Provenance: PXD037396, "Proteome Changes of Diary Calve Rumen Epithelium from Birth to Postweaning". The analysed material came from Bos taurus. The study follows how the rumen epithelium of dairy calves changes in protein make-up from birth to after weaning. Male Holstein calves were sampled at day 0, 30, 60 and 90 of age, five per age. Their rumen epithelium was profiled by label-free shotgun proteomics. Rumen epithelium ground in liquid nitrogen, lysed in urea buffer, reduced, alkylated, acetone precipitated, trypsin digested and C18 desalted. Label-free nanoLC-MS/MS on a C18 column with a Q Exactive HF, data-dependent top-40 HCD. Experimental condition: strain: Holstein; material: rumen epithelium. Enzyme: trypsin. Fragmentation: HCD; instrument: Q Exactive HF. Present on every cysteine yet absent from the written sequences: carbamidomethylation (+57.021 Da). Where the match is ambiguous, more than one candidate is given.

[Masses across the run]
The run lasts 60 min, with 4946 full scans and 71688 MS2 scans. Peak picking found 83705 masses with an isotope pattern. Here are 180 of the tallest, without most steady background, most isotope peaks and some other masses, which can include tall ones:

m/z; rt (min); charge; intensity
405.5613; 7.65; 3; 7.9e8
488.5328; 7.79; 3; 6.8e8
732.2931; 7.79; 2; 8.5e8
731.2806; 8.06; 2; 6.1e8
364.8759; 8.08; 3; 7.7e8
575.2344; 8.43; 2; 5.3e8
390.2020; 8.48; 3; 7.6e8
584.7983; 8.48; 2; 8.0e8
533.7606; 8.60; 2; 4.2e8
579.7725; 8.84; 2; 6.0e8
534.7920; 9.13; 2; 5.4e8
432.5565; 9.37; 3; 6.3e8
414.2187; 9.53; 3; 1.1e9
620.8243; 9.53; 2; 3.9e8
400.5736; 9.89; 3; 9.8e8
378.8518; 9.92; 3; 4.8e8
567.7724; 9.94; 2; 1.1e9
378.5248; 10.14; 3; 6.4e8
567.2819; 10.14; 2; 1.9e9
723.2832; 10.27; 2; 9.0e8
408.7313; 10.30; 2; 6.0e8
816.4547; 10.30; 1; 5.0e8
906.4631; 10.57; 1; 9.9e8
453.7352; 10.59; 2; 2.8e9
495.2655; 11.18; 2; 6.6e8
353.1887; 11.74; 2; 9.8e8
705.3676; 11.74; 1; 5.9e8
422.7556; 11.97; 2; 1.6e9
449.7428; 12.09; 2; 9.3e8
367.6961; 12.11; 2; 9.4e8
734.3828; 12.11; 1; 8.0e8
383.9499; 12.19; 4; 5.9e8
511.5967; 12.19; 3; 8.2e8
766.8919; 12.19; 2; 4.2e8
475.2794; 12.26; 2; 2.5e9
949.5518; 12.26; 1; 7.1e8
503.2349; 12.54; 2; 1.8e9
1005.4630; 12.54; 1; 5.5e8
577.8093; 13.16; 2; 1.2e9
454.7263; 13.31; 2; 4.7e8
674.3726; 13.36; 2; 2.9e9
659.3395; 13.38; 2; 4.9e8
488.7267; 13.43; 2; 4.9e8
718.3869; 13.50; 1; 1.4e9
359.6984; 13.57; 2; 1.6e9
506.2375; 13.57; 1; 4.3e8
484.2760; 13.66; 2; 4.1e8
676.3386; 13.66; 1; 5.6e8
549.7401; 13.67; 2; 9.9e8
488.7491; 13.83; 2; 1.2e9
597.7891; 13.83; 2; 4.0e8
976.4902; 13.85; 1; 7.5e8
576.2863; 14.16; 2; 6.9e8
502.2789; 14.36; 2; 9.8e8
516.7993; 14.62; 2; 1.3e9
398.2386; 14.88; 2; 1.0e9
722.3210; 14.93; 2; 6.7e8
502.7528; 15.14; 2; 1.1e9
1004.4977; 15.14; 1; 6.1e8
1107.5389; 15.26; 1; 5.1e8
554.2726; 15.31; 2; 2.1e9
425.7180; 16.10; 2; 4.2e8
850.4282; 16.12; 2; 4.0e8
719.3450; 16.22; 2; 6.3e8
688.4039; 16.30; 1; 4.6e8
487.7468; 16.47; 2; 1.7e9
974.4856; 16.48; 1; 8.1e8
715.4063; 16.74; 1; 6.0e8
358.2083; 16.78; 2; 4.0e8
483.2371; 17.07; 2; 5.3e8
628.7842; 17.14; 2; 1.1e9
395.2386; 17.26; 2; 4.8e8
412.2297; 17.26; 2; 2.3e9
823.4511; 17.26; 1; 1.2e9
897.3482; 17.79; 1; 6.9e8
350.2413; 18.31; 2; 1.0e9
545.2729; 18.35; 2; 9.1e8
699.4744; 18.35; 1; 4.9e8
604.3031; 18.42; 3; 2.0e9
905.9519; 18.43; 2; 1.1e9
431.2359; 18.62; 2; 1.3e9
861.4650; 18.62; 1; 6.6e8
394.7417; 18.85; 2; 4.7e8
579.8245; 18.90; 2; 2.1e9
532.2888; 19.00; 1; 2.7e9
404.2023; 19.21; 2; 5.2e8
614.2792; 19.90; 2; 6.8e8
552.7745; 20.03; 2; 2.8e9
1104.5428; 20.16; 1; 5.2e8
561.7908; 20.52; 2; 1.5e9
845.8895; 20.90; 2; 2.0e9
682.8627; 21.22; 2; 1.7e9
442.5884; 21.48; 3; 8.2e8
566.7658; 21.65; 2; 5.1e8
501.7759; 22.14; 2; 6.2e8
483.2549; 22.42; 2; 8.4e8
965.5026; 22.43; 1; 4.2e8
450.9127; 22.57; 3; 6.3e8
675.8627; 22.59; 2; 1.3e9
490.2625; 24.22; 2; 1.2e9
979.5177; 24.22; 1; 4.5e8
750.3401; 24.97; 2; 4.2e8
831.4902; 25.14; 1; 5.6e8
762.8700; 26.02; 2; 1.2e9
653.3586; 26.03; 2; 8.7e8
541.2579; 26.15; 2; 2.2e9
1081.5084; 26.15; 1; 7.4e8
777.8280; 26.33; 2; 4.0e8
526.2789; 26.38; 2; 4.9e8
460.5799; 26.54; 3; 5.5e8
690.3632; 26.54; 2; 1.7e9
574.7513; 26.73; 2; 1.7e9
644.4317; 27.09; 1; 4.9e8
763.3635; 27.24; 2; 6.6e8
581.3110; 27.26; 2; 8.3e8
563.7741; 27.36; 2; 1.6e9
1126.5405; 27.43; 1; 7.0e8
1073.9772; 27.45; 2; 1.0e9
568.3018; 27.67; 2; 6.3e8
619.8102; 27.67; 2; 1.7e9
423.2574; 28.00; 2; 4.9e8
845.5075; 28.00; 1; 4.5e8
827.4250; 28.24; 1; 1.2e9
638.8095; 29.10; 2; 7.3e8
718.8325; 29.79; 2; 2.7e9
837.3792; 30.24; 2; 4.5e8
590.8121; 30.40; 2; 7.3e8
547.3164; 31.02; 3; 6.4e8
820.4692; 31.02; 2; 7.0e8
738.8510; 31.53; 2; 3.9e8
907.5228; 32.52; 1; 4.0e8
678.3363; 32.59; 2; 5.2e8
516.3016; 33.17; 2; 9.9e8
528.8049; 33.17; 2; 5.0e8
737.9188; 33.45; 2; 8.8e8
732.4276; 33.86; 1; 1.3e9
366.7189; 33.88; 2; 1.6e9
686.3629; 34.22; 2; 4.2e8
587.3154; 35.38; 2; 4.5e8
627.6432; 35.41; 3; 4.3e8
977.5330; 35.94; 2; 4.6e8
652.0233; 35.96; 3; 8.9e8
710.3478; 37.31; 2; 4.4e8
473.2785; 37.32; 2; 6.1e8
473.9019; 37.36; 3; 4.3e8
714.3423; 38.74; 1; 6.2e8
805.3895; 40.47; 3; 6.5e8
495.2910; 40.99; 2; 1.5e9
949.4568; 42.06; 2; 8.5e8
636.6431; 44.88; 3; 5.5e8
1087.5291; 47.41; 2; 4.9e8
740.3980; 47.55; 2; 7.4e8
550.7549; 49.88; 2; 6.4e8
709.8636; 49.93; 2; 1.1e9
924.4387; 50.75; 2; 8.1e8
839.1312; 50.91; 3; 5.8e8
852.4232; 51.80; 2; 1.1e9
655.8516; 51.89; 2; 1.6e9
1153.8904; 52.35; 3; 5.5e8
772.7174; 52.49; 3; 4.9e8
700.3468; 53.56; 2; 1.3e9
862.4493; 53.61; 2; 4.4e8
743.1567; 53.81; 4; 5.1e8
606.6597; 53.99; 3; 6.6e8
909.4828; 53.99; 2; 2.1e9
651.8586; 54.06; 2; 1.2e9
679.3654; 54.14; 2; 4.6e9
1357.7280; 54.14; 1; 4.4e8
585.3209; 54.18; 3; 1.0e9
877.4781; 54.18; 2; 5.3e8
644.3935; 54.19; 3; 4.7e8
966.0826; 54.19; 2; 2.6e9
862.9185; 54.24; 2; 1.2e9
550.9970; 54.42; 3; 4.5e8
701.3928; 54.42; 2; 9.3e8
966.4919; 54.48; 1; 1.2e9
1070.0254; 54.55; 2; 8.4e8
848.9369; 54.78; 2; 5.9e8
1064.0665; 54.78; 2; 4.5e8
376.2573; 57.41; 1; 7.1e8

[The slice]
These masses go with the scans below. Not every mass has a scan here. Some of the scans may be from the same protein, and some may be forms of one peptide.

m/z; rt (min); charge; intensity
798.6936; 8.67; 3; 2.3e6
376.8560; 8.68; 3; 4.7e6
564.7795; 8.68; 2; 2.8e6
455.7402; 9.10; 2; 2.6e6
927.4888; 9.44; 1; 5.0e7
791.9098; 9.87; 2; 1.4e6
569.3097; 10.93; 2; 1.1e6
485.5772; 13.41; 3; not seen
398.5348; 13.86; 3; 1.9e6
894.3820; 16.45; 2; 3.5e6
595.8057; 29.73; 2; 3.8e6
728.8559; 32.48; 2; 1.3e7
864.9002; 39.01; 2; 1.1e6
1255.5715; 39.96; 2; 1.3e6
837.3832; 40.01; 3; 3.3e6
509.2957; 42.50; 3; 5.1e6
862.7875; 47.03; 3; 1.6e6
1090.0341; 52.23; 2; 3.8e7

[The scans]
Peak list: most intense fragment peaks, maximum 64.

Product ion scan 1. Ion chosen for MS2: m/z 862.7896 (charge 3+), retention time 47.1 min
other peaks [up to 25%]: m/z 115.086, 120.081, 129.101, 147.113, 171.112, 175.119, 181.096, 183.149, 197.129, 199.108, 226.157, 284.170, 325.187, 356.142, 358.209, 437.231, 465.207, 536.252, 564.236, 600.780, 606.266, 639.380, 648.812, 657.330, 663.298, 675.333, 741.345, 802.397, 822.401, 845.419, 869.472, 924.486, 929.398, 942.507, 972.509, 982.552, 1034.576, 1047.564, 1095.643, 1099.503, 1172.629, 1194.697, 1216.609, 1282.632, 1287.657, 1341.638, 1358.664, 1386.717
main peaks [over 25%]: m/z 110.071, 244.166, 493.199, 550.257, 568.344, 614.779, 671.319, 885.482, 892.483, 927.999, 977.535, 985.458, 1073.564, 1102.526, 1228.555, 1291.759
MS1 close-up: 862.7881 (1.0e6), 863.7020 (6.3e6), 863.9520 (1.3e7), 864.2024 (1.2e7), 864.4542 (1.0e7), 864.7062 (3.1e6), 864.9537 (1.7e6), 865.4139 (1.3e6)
Fragment annotation: imm. H = 110.071, imm. F = 120.081, y1-H2O = 129.101, y1 = 147.113, y2 = 284.170, y5-H2O = 657.330, y5 = 675.333, y7 = 885.482, b9-H2O = 924.486, b9 = 942.507, y8 = 972.509, y9 = 1073.564, b10 = 1102.526, y10 = 1172.629, b12-H2O = 1282.632
Proposed sequence: ILSHGVTSFCPTLVTSPLEVYHK as its M+1 isotope
How sure: good, 90%
Protein: N-acetylglucosamine-6-phosphate deacetylase (AMDHD2, A7MBC0)

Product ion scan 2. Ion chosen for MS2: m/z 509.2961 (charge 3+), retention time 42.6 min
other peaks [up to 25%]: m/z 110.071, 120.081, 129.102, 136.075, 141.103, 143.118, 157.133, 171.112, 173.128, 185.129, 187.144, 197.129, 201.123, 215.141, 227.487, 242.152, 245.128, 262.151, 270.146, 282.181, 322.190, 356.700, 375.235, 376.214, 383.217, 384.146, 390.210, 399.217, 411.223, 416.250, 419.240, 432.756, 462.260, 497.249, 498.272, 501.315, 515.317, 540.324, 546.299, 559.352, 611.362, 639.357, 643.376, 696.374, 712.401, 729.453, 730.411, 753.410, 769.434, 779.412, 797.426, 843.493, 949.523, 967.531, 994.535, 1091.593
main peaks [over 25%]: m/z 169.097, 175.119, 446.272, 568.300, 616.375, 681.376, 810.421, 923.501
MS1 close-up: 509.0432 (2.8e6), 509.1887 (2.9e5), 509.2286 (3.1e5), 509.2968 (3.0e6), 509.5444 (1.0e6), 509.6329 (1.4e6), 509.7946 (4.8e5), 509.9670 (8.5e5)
Fragment annotation: y1 = 175.119, internal GLA = 242.152, y2 = 262.151, y3 = 375.235, b9-H2O^2 = 390.210, b9^2 = 399.217, y4 = 446.272, y5 = 559.352, a7 = 611.362, y6 = 616.375, b7 = 639.357, b8 = 696.374, a9 = 769.434, b9-H2O = 779.412, b9 = 797.426, b11-H2O = 949.523, b11 = 967.531
Proposed sequence: SRPGGLAGTLGLALSR
How sure: firm, 99%
Protein: Sad1 and UNC84 domain containing 1 (SUN1, A0AAA9U142)

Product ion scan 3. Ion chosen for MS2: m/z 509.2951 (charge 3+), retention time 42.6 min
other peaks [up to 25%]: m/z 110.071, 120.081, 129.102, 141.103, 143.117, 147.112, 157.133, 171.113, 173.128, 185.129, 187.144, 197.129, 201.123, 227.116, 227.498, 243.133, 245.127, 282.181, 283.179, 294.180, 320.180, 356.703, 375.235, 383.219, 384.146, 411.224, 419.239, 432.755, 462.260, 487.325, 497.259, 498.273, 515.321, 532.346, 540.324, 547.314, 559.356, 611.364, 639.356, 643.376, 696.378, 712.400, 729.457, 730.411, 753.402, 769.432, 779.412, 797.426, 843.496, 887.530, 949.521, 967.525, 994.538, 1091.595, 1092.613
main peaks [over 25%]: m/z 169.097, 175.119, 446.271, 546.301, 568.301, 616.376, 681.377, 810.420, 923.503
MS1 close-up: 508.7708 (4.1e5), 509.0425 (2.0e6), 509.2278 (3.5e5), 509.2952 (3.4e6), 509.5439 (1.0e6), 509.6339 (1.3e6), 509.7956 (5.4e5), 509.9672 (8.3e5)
The same precursor as scan 2 and at about the same time. The peaks in common include scan 2's b8, b9, b11, y1, y3, y4, y5 and y6.
Fragment annotation: y1 = 175.119, b2-NH3 = 227.116, y2-NH3 = 245.127, b7^2 = 320.180, y3 = 375.235, y4 = 446.271, y5 = 559.356, a7 = 611.364, y6 = 616.376, b7 = 639.356, b8 = 696.378, y7 = 729.457, a9 = 769.432, b9-H2O = 779.412, b9 = 797.426, y9 = 887.530, b11-H2O = 949.521, b11 = 967.525
Proposed sequence: SRPGGLAGTLGLALSR
How sure: firm, 99%
Protein: Sad1 and UNC84 domain containing 1 (SUN1, A0AAA9U142)

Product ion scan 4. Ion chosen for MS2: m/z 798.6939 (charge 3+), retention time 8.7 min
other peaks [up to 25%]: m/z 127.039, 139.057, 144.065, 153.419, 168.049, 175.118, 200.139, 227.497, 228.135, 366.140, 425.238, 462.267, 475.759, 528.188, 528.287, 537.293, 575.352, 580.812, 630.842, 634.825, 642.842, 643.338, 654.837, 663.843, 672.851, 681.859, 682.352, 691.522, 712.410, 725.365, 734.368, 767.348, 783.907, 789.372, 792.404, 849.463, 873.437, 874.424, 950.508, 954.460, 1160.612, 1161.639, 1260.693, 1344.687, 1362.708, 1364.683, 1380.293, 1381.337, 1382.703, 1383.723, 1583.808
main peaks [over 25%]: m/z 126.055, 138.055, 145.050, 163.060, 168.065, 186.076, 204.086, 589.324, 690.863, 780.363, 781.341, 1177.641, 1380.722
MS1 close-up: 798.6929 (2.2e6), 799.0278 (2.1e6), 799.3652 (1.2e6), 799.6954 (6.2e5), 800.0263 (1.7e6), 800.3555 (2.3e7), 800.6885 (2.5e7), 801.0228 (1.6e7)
Fragment annotation: ox HexNAc fragment = 138.055, ox HexNAc fragment 13C = 139.057, ox HexNAc fragment = 144.065, ox HexNAc-2H2O = 168.065, y1 = 175.118, ox HexNAc-H2O = 186.076, a2 = 200.139, ox HexNAc = 204.086, b2 = 228.135, ox HexHexNAc = 366.140, y7^2 = 425.238, y4 = 462.267, y8^2 = 475.759, ox Hex2HexNAc = 528.188, y5 = 575.352, Y0^2 = 589.324, Y1^2 = 690.863, y6 = 712.410, Y2^2 = 792.404, y7 = 849.463, Y3^2 = 873.437, y8 = 950.508, Y4^2 = 954.460, Y0 = 1177.641, Y1 = 1380.722, Y2 = 1583.808
Proposed sequence: N(HexNAc2Hex5)ITHHISVTR
How sure: good, 90%
Protein: Sad1 and UNC84 domain containing 1 (SUN1, A0AAA9U142)

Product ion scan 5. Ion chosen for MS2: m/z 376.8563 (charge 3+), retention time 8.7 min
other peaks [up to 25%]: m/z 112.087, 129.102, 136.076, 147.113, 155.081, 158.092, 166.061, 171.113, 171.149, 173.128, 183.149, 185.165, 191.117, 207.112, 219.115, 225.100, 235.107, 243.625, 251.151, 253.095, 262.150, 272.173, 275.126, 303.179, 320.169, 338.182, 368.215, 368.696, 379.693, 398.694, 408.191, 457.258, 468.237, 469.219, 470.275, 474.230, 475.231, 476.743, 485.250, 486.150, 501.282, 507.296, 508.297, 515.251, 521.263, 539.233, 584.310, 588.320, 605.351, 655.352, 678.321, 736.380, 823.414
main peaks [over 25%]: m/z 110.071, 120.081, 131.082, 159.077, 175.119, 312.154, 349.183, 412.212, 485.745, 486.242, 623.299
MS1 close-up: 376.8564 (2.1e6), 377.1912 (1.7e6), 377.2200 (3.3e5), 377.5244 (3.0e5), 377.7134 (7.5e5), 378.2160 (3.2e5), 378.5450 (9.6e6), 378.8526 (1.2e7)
Fragment annotation: imm. H = 110.071, imm. R-NH3 = 112.087, imm. F = 120.081, a2 = 131.082, y1-NH3 = 158.092, b2 = 159.077, y1 = 175.119, internal AF-CO = 191.117, internal FS-CO = 207.112, internal AF = 219.115, internal HS = 225.100, internal FS = 235.107, y4^2 = 243.625, internal IH = 251.151, y2 = 262.150, internal HH = 275.126, y5^2 = 312.154, internal SIH-H2O = 320.169, internal SIH = 338.182, y3 = 349.183, y6^2 = 368.696, y7^2 = 412.212, y4-NH3 = 469.219, y8-H2O^2 = 476.743, internal FSIH = 485.250, y8^2 = 485.745, y4 = 486.242, y9^2 = 521.263, y5 = 623.299, y6 = 736.380, y7 = 823.414
Proposed sequence: SAFSIHHSSR
How sure: firm, 99%
Protein: Sad1 and UNC84 domain containing 1 (SUN1, A0AAA9U142)

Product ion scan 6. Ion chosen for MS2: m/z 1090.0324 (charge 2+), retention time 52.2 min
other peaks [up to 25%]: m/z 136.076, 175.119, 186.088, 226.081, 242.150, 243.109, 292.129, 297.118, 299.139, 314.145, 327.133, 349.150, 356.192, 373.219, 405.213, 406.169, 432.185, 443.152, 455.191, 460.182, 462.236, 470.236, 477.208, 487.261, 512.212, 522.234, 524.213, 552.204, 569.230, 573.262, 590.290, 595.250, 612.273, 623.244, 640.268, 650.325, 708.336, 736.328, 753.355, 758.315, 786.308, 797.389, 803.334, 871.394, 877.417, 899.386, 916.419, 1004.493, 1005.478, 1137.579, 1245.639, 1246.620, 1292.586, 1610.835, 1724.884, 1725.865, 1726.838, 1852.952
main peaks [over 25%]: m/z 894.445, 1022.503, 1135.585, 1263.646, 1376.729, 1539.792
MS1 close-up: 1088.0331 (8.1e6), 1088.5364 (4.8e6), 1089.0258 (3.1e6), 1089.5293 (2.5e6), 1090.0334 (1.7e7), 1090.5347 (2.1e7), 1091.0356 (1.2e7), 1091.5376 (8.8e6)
Fragment annotation: imm. Y = 136.076, y1 = 175.119, internal NA = 186.088, internal LQ = 242.150, internal QN = 243.109, internal YQ = 292.129, a2 = 299.139, internal QNA = 314.145, b2 = 327.133, internal NAY = 349.150, y3-NH3 = 356.192, y3 = 373.219, internal YLQ = 405.213, internal YQN = 406.169, b3 = 455.191, internal NAYL = 462.236, y4-NH3 = 470.236, internal YQNA = 477.208, y4 = 487.261, internal PFYN = 522.234, b4-NH3 = 552.204, b4 = 569.230, a5 = 612.273, b5-NH3 = 623.244, b5 = 640.268, y5 = 650.325, b6-NH3 = 786.308, y6 = 797.389, b6 = 803.334, y7-NH3 = 877.417, y7 = 894.445, b7-NH3 = 899.386, b7 = 916.419, y8-H2O = 1004.493, y8-NH3 = 1005.478, y8 = 1022.503, y9 = 1135.585, y10-H2O = 1245.639, y10-NH3 = 1246.620, y10 = 1263.646, y11 = 1376.729, y12 = 1539.792, y13 = 1610.835, y14 = 1724.884
Proposed sequence: YYQNAYLQLQPFYNPTR
How sure: fair, 75%

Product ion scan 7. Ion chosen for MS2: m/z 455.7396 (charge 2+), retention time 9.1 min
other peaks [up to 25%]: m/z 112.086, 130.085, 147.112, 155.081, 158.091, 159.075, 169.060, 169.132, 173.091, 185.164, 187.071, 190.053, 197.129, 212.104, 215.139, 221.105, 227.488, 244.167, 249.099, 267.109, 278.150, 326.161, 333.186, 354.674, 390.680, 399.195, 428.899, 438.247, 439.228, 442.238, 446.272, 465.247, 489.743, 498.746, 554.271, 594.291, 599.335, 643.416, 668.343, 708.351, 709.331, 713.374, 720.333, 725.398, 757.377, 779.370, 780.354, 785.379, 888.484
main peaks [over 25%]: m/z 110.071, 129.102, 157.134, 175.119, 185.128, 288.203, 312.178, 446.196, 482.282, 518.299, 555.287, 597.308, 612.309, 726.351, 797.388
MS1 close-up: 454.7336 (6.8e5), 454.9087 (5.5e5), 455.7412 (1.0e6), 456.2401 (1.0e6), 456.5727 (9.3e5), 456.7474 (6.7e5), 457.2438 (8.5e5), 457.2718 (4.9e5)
Fragment annotation: imm. H = 110.071, imm. R-NH3 = 112.086, a2 = 157.134, y1-NH3 = 158.091, y1 = 175.119, b2 = 185.128, y2 = 288.203, y6-H2O^2 = 354.674, y7-NH3^2 = 390.680, y7^2 = 399.195, y4 = 482.282, y5 = 597.308, y6-NH3 = 709.331, y6 = 726.351, y7-NH3 = 780.354, y7 = 797.388
Proposed sequence: LAEDGHLR
How sure: firm, 99%
Protein: Sad1 and UNC84 domain containing 1 (SUN1, A0AAA9U142)

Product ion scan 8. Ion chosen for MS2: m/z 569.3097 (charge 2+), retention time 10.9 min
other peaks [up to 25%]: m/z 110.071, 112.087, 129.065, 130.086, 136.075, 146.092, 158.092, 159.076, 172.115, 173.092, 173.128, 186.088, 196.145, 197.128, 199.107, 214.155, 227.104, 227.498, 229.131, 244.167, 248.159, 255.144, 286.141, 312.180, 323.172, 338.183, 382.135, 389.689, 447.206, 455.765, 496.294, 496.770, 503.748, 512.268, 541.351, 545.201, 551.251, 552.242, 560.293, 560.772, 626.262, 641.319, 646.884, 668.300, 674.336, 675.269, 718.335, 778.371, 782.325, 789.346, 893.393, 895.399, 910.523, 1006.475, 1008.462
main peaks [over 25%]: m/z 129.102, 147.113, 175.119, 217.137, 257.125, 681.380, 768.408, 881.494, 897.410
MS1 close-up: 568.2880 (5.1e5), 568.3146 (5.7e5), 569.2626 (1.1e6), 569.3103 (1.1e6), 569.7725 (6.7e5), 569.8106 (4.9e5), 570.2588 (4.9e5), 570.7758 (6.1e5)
Fragment annotation: imm. H = 110.071, imm. R-NH3 = 112.087, b2 = 129.065, y1-NH3 = 158.092, y1 = 175.119, a3 = 229.131, b3 = 257.125, y2 = 312.180, y4 = 496.294, y9-NH3^2 = 496.770, y6 = 681.380, y7 = 768.408, y8 = 881.494
Proposed sequence: AGQLSGQALHR
How sure: firm, 99%
Protein: Sad1 and UNC84 domain containing 1 (SUN1, A0AAA9U142)

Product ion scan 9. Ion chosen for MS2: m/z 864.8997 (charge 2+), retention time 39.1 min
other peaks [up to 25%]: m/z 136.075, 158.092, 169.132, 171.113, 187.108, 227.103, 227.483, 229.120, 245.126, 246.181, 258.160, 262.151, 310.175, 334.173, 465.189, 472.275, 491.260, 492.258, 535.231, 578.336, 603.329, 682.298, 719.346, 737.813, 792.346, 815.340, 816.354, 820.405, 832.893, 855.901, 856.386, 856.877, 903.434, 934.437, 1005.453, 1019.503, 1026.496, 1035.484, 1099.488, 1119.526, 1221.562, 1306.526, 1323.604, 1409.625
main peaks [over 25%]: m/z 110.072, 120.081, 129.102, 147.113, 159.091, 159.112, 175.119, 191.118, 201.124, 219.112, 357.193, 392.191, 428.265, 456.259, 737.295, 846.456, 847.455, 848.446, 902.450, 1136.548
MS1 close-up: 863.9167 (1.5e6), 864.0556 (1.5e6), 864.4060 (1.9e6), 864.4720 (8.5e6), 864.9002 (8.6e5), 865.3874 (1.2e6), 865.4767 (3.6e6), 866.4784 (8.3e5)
Fragment annotation: imm. F = 120.081, y1-NH3 = 158.092, imm. W = 159.091, y1 = 175.119, a2 = 191.118, b2 = 219.112, y4 = 535.231, y6 = 719.346, y7 = 820.405, prec-H2O^2 = 855.901, prec-NH3^2 = 856.386, y8 = 934.437, y9 = 1035.484, y10-NH3 = 1119.526, y10 = 1136.548, b12 = 1323.604, y12 = 1409.625
Proposed sequence: AFTSWTTNTAIEACR
How sure: firm, 99%
Protein: Peroxisomal acyl-coenzyme A oxidase 1 (ACOX1, Q3SZP5)

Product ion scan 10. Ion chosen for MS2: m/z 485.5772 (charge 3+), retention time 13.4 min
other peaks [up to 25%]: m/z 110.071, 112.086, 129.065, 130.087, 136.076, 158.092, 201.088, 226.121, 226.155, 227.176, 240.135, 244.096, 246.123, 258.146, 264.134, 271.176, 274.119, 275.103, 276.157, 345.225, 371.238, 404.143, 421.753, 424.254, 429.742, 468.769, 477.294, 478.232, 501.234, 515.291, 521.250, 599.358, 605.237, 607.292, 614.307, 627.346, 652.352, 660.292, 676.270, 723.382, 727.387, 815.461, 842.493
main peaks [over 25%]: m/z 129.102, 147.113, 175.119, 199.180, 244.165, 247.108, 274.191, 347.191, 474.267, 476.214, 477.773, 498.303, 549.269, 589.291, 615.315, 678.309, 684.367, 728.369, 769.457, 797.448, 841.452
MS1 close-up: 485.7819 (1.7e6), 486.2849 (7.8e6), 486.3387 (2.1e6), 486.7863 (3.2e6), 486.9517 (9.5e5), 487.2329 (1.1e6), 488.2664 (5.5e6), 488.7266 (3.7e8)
Fragment annotation: imm. H = 110.071, imm. R-NH3 = 112.086, b2 = 129.065, y1-NH3 = 158.092, y1 = 175.119, y5^2 = 258.146, y5 = 515.291, y10^2 = 521.250, y12^2 = 607.292, y6 = 652.352, y7 = 723.382
Proposed sequence: GALTACSAAHGPVSR
How sure: firm, 99%
Protein: Sad1 and UNC84 domain containing 1 (SUN1, A0AAA9U142)
Further peaks fit a co-eluting peptide: LLRDEGLR, charge 2, m/z 486.28; its peaks: b2 = 227.176, y3 = 345.225, y4 = 474.267, b4 = 498.303, y5 = 589.291, b5 = 627.346, b6 = 684.367, b7 = 797.448

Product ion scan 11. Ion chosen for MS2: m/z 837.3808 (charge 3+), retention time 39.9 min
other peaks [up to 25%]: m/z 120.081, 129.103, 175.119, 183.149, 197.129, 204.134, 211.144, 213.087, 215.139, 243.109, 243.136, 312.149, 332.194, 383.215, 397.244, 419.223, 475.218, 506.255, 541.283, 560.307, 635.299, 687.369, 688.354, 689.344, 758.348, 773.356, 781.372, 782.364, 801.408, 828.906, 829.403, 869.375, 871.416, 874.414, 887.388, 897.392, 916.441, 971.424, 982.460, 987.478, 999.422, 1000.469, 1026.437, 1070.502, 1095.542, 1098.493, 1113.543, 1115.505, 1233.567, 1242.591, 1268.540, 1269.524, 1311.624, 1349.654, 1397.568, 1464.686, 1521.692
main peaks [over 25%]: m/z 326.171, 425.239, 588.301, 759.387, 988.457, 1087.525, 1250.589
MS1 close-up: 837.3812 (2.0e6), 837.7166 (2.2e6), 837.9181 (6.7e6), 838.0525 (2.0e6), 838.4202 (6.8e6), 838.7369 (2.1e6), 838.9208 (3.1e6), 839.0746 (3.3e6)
Fragment annotation: imm. F = 120.081, y1-H2O = 129.103, y2 = 204.134, a2 = 215.139, b2 = 243.136, y4 = 332.194, y5 = 419.223, y6 = 506.255, y7 = 635.299, y8 = 782.364, b7-H2O = 869.375, b7 = 887.388, y9 = 897.392, b8-H2O = 982.460, b8 = 1000.469, y10 = 1026.437, b9-H2O = 1095.542, b9 = 1113.543, b10 = 1242.591, y13 = 1268.540, y14 = 1397.568
Proposed sequence: EIETYHNLLEGGQEDFESSGAGK
How sure: firm, 98%
Protein: Keratin, type I cytoskeletal 9 (KRT9, P35527, Homo sapiens) (or a close relative), a common contaminant

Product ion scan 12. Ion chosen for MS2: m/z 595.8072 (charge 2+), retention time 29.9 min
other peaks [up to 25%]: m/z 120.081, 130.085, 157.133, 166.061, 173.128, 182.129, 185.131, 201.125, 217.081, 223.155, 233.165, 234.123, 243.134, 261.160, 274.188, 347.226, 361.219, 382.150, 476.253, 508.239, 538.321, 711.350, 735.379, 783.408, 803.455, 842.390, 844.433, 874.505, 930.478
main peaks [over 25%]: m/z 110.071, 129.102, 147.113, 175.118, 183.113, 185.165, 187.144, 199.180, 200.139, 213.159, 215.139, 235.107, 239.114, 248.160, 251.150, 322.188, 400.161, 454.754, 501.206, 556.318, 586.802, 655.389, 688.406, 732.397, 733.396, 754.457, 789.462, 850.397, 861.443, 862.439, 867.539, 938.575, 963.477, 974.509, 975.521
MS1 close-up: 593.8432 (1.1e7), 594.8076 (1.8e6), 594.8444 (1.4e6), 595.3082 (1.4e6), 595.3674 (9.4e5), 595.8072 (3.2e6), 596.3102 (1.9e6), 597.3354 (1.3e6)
Fragment annotation: y1-H2O = 129.102, y1-NH3 = 130.085, y1 = 147.113, a2 = 200.139, y4 = 508.239, prec-H2O^2 = 586.802, y6 = 735.379, y7 = 850.397, y8 = 963.477
Proposed sequence: QVLDNLTMEK
How sure: good, 85%
Protein: Keratin, type I cytoskeletal 9 (KRT9, P35527, Homo sapiens) (or a close relative), a common contaminant

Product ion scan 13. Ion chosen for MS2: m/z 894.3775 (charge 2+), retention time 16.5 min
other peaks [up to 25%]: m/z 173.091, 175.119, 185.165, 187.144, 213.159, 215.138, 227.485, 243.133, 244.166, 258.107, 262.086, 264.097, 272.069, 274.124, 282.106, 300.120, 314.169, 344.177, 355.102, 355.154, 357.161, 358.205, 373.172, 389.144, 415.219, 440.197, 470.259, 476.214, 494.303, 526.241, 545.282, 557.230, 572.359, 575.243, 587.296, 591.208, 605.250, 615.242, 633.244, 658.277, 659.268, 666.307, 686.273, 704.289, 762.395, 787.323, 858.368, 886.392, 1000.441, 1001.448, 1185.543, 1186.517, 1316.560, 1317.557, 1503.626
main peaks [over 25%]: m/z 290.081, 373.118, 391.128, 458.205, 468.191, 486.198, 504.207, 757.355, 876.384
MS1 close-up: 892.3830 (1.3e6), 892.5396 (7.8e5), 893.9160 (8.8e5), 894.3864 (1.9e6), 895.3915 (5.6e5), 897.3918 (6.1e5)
Fragment annotation: no assignments
Proposed sequence: no peptide assigned
Several fragments fit a peptide of similar m/z: LVAGEMGQNEPDQGGQR, charge 2, m/z 893.41; its peaks: y1 = 175.119, b2 = 213.159, b5 = 470.259, y5 = 545.282, y7 = 757.355, y9 = 1000.441, y12 = 1316.560

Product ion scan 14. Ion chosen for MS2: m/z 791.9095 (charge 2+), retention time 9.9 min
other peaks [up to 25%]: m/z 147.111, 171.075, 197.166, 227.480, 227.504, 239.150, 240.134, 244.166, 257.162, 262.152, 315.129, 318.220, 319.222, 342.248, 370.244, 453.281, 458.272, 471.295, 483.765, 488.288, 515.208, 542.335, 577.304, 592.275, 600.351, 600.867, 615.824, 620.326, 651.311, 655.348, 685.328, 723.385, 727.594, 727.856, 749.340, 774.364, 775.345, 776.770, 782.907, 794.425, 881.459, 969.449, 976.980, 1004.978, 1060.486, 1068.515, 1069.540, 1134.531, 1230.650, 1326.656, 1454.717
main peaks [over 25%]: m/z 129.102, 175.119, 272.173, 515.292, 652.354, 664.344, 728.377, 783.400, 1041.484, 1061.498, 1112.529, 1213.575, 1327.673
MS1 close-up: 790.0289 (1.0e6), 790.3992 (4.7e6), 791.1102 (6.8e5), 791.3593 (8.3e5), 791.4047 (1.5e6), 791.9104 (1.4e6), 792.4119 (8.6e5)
Compared with scan 10, this peptide measures about 128.09 Da heavier. Shared peaks include that scan's y1, y5, y6 and y7. Shifted by that mass: scan 10's b2 to 257.162 (b3 here).
Fragment annotation: y1 = 175.119, b3-H2O = 239.150, b3-NH3 = 240.134, b3 = 257.162, y2 = 262.152, a4 = 342.248, b4 = 370.244, b5-H2O = 453.281, y4 = 458.272, b5 = 471.295, y5 = 515.292, b6 = 542.335, y6 = 652.354, b7-NH3 = 685.328, y7 = 723.385, y15^2 = 727.856, prec-H2O^2 = 782.907, prec-NH3^2 = 783.400, y8 = 794.425, y9 = 881.459, y10 = 1041.484, b11 = 1068.515, y11 = 1112.529, y12 = 1213.575, y13 = 1326.656, y15 = 1454.717
Proposed sequence: KGALTACSAAHGPVSR
How sure: firm, 99%
Protein: Sad1 and UNC84 domain containing 1 (SUN1, A0AAA9U142)

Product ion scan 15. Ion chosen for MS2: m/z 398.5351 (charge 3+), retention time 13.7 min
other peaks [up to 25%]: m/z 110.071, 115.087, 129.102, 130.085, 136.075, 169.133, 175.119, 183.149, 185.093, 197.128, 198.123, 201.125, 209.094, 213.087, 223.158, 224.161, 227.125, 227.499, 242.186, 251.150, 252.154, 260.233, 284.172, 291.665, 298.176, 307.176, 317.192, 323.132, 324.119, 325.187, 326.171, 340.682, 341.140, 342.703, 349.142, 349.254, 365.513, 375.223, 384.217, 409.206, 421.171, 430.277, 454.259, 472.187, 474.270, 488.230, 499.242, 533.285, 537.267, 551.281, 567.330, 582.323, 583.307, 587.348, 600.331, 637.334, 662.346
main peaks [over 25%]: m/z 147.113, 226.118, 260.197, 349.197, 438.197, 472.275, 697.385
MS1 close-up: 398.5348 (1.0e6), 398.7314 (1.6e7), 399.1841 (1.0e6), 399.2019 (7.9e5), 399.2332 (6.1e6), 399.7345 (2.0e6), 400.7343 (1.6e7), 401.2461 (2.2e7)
Fragment annotation: imm. H = 110.071, a2 = 169.133, y1 = 175.119, b2 = 197.128, y5^2 = 284.172, y3 = 317.192, y10^3 = 365.513, y7^2 = 384.217, y4 = 430.277, y9^2 = 499.242, y5 = 567.330
Proposed sequence: VPDDAEHLAAR
How sure: good, 90%
Protein: Lambda-crystallin homolog (CRYL1, Q8SPX7)

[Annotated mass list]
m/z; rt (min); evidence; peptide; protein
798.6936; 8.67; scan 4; N(HexNAc2Hex5)ITHHISVTR; SUN1
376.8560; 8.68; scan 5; SAFSIHHSSR; SUN1
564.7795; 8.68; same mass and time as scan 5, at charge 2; SAFSIHHSSR; SUN1
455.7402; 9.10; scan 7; LAEDGHLR; SUN1
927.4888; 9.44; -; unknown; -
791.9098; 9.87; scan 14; KGALTACSAAHGPVSR; SUN1
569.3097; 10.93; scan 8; AGQLSGQALHR; SUN1
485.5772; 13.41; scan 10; GALTACSAAHGPVSR; SUN1
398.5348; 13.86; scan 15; VPDDAEHLAAR; CRYL1
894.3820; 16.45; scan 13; unknown; -
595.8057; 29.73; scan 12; QVLDNLTMEK; KRT9 of Homo sapiens (or a close relative), a contaminant
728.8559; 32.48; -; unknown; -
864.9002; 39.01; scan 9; AFTSWTTNTAIEACR; ACOX1
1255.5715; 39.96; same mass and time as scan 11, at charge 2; EIETYHNLLEGGQEDFESSGAGK; KRT9 of Homo sapiens (or a close relative), a contaminant
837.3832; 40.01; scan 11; EIETYHNLLEGGQEDFESSGAGK; KRT9 of Homo sapiens (or a close relative), a contaminant
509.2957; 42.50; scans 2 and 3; SRPGGLAGTLGLALSR; SUN1
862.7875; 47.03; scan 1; ILSHGVTSFCPTLVTSPLEVYHK as its M+1 isotope; AMDHD2
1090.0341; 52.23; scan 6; YYQNAYLQLQPFYNPTR (uncertain); -

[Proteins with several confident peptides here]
- Scans 2, 3, 4, 5, 7, 8, 10 and 14: 7 peptides of Sad1 and UNC84 domain containing 1 (SUN1, A0AAA9U142). These scans cover residues 87-96, 181-196, 282-289, 313-339 and 663-672 of its 886 residues.
- Scans 11 and 12: 2 peptides of Keratin, type I cytoskeletal 9 (KRT9, P35527, Homo sapiens), a common contaminant. These scans cover residues 262-271 and 450-472 of its 623 residues.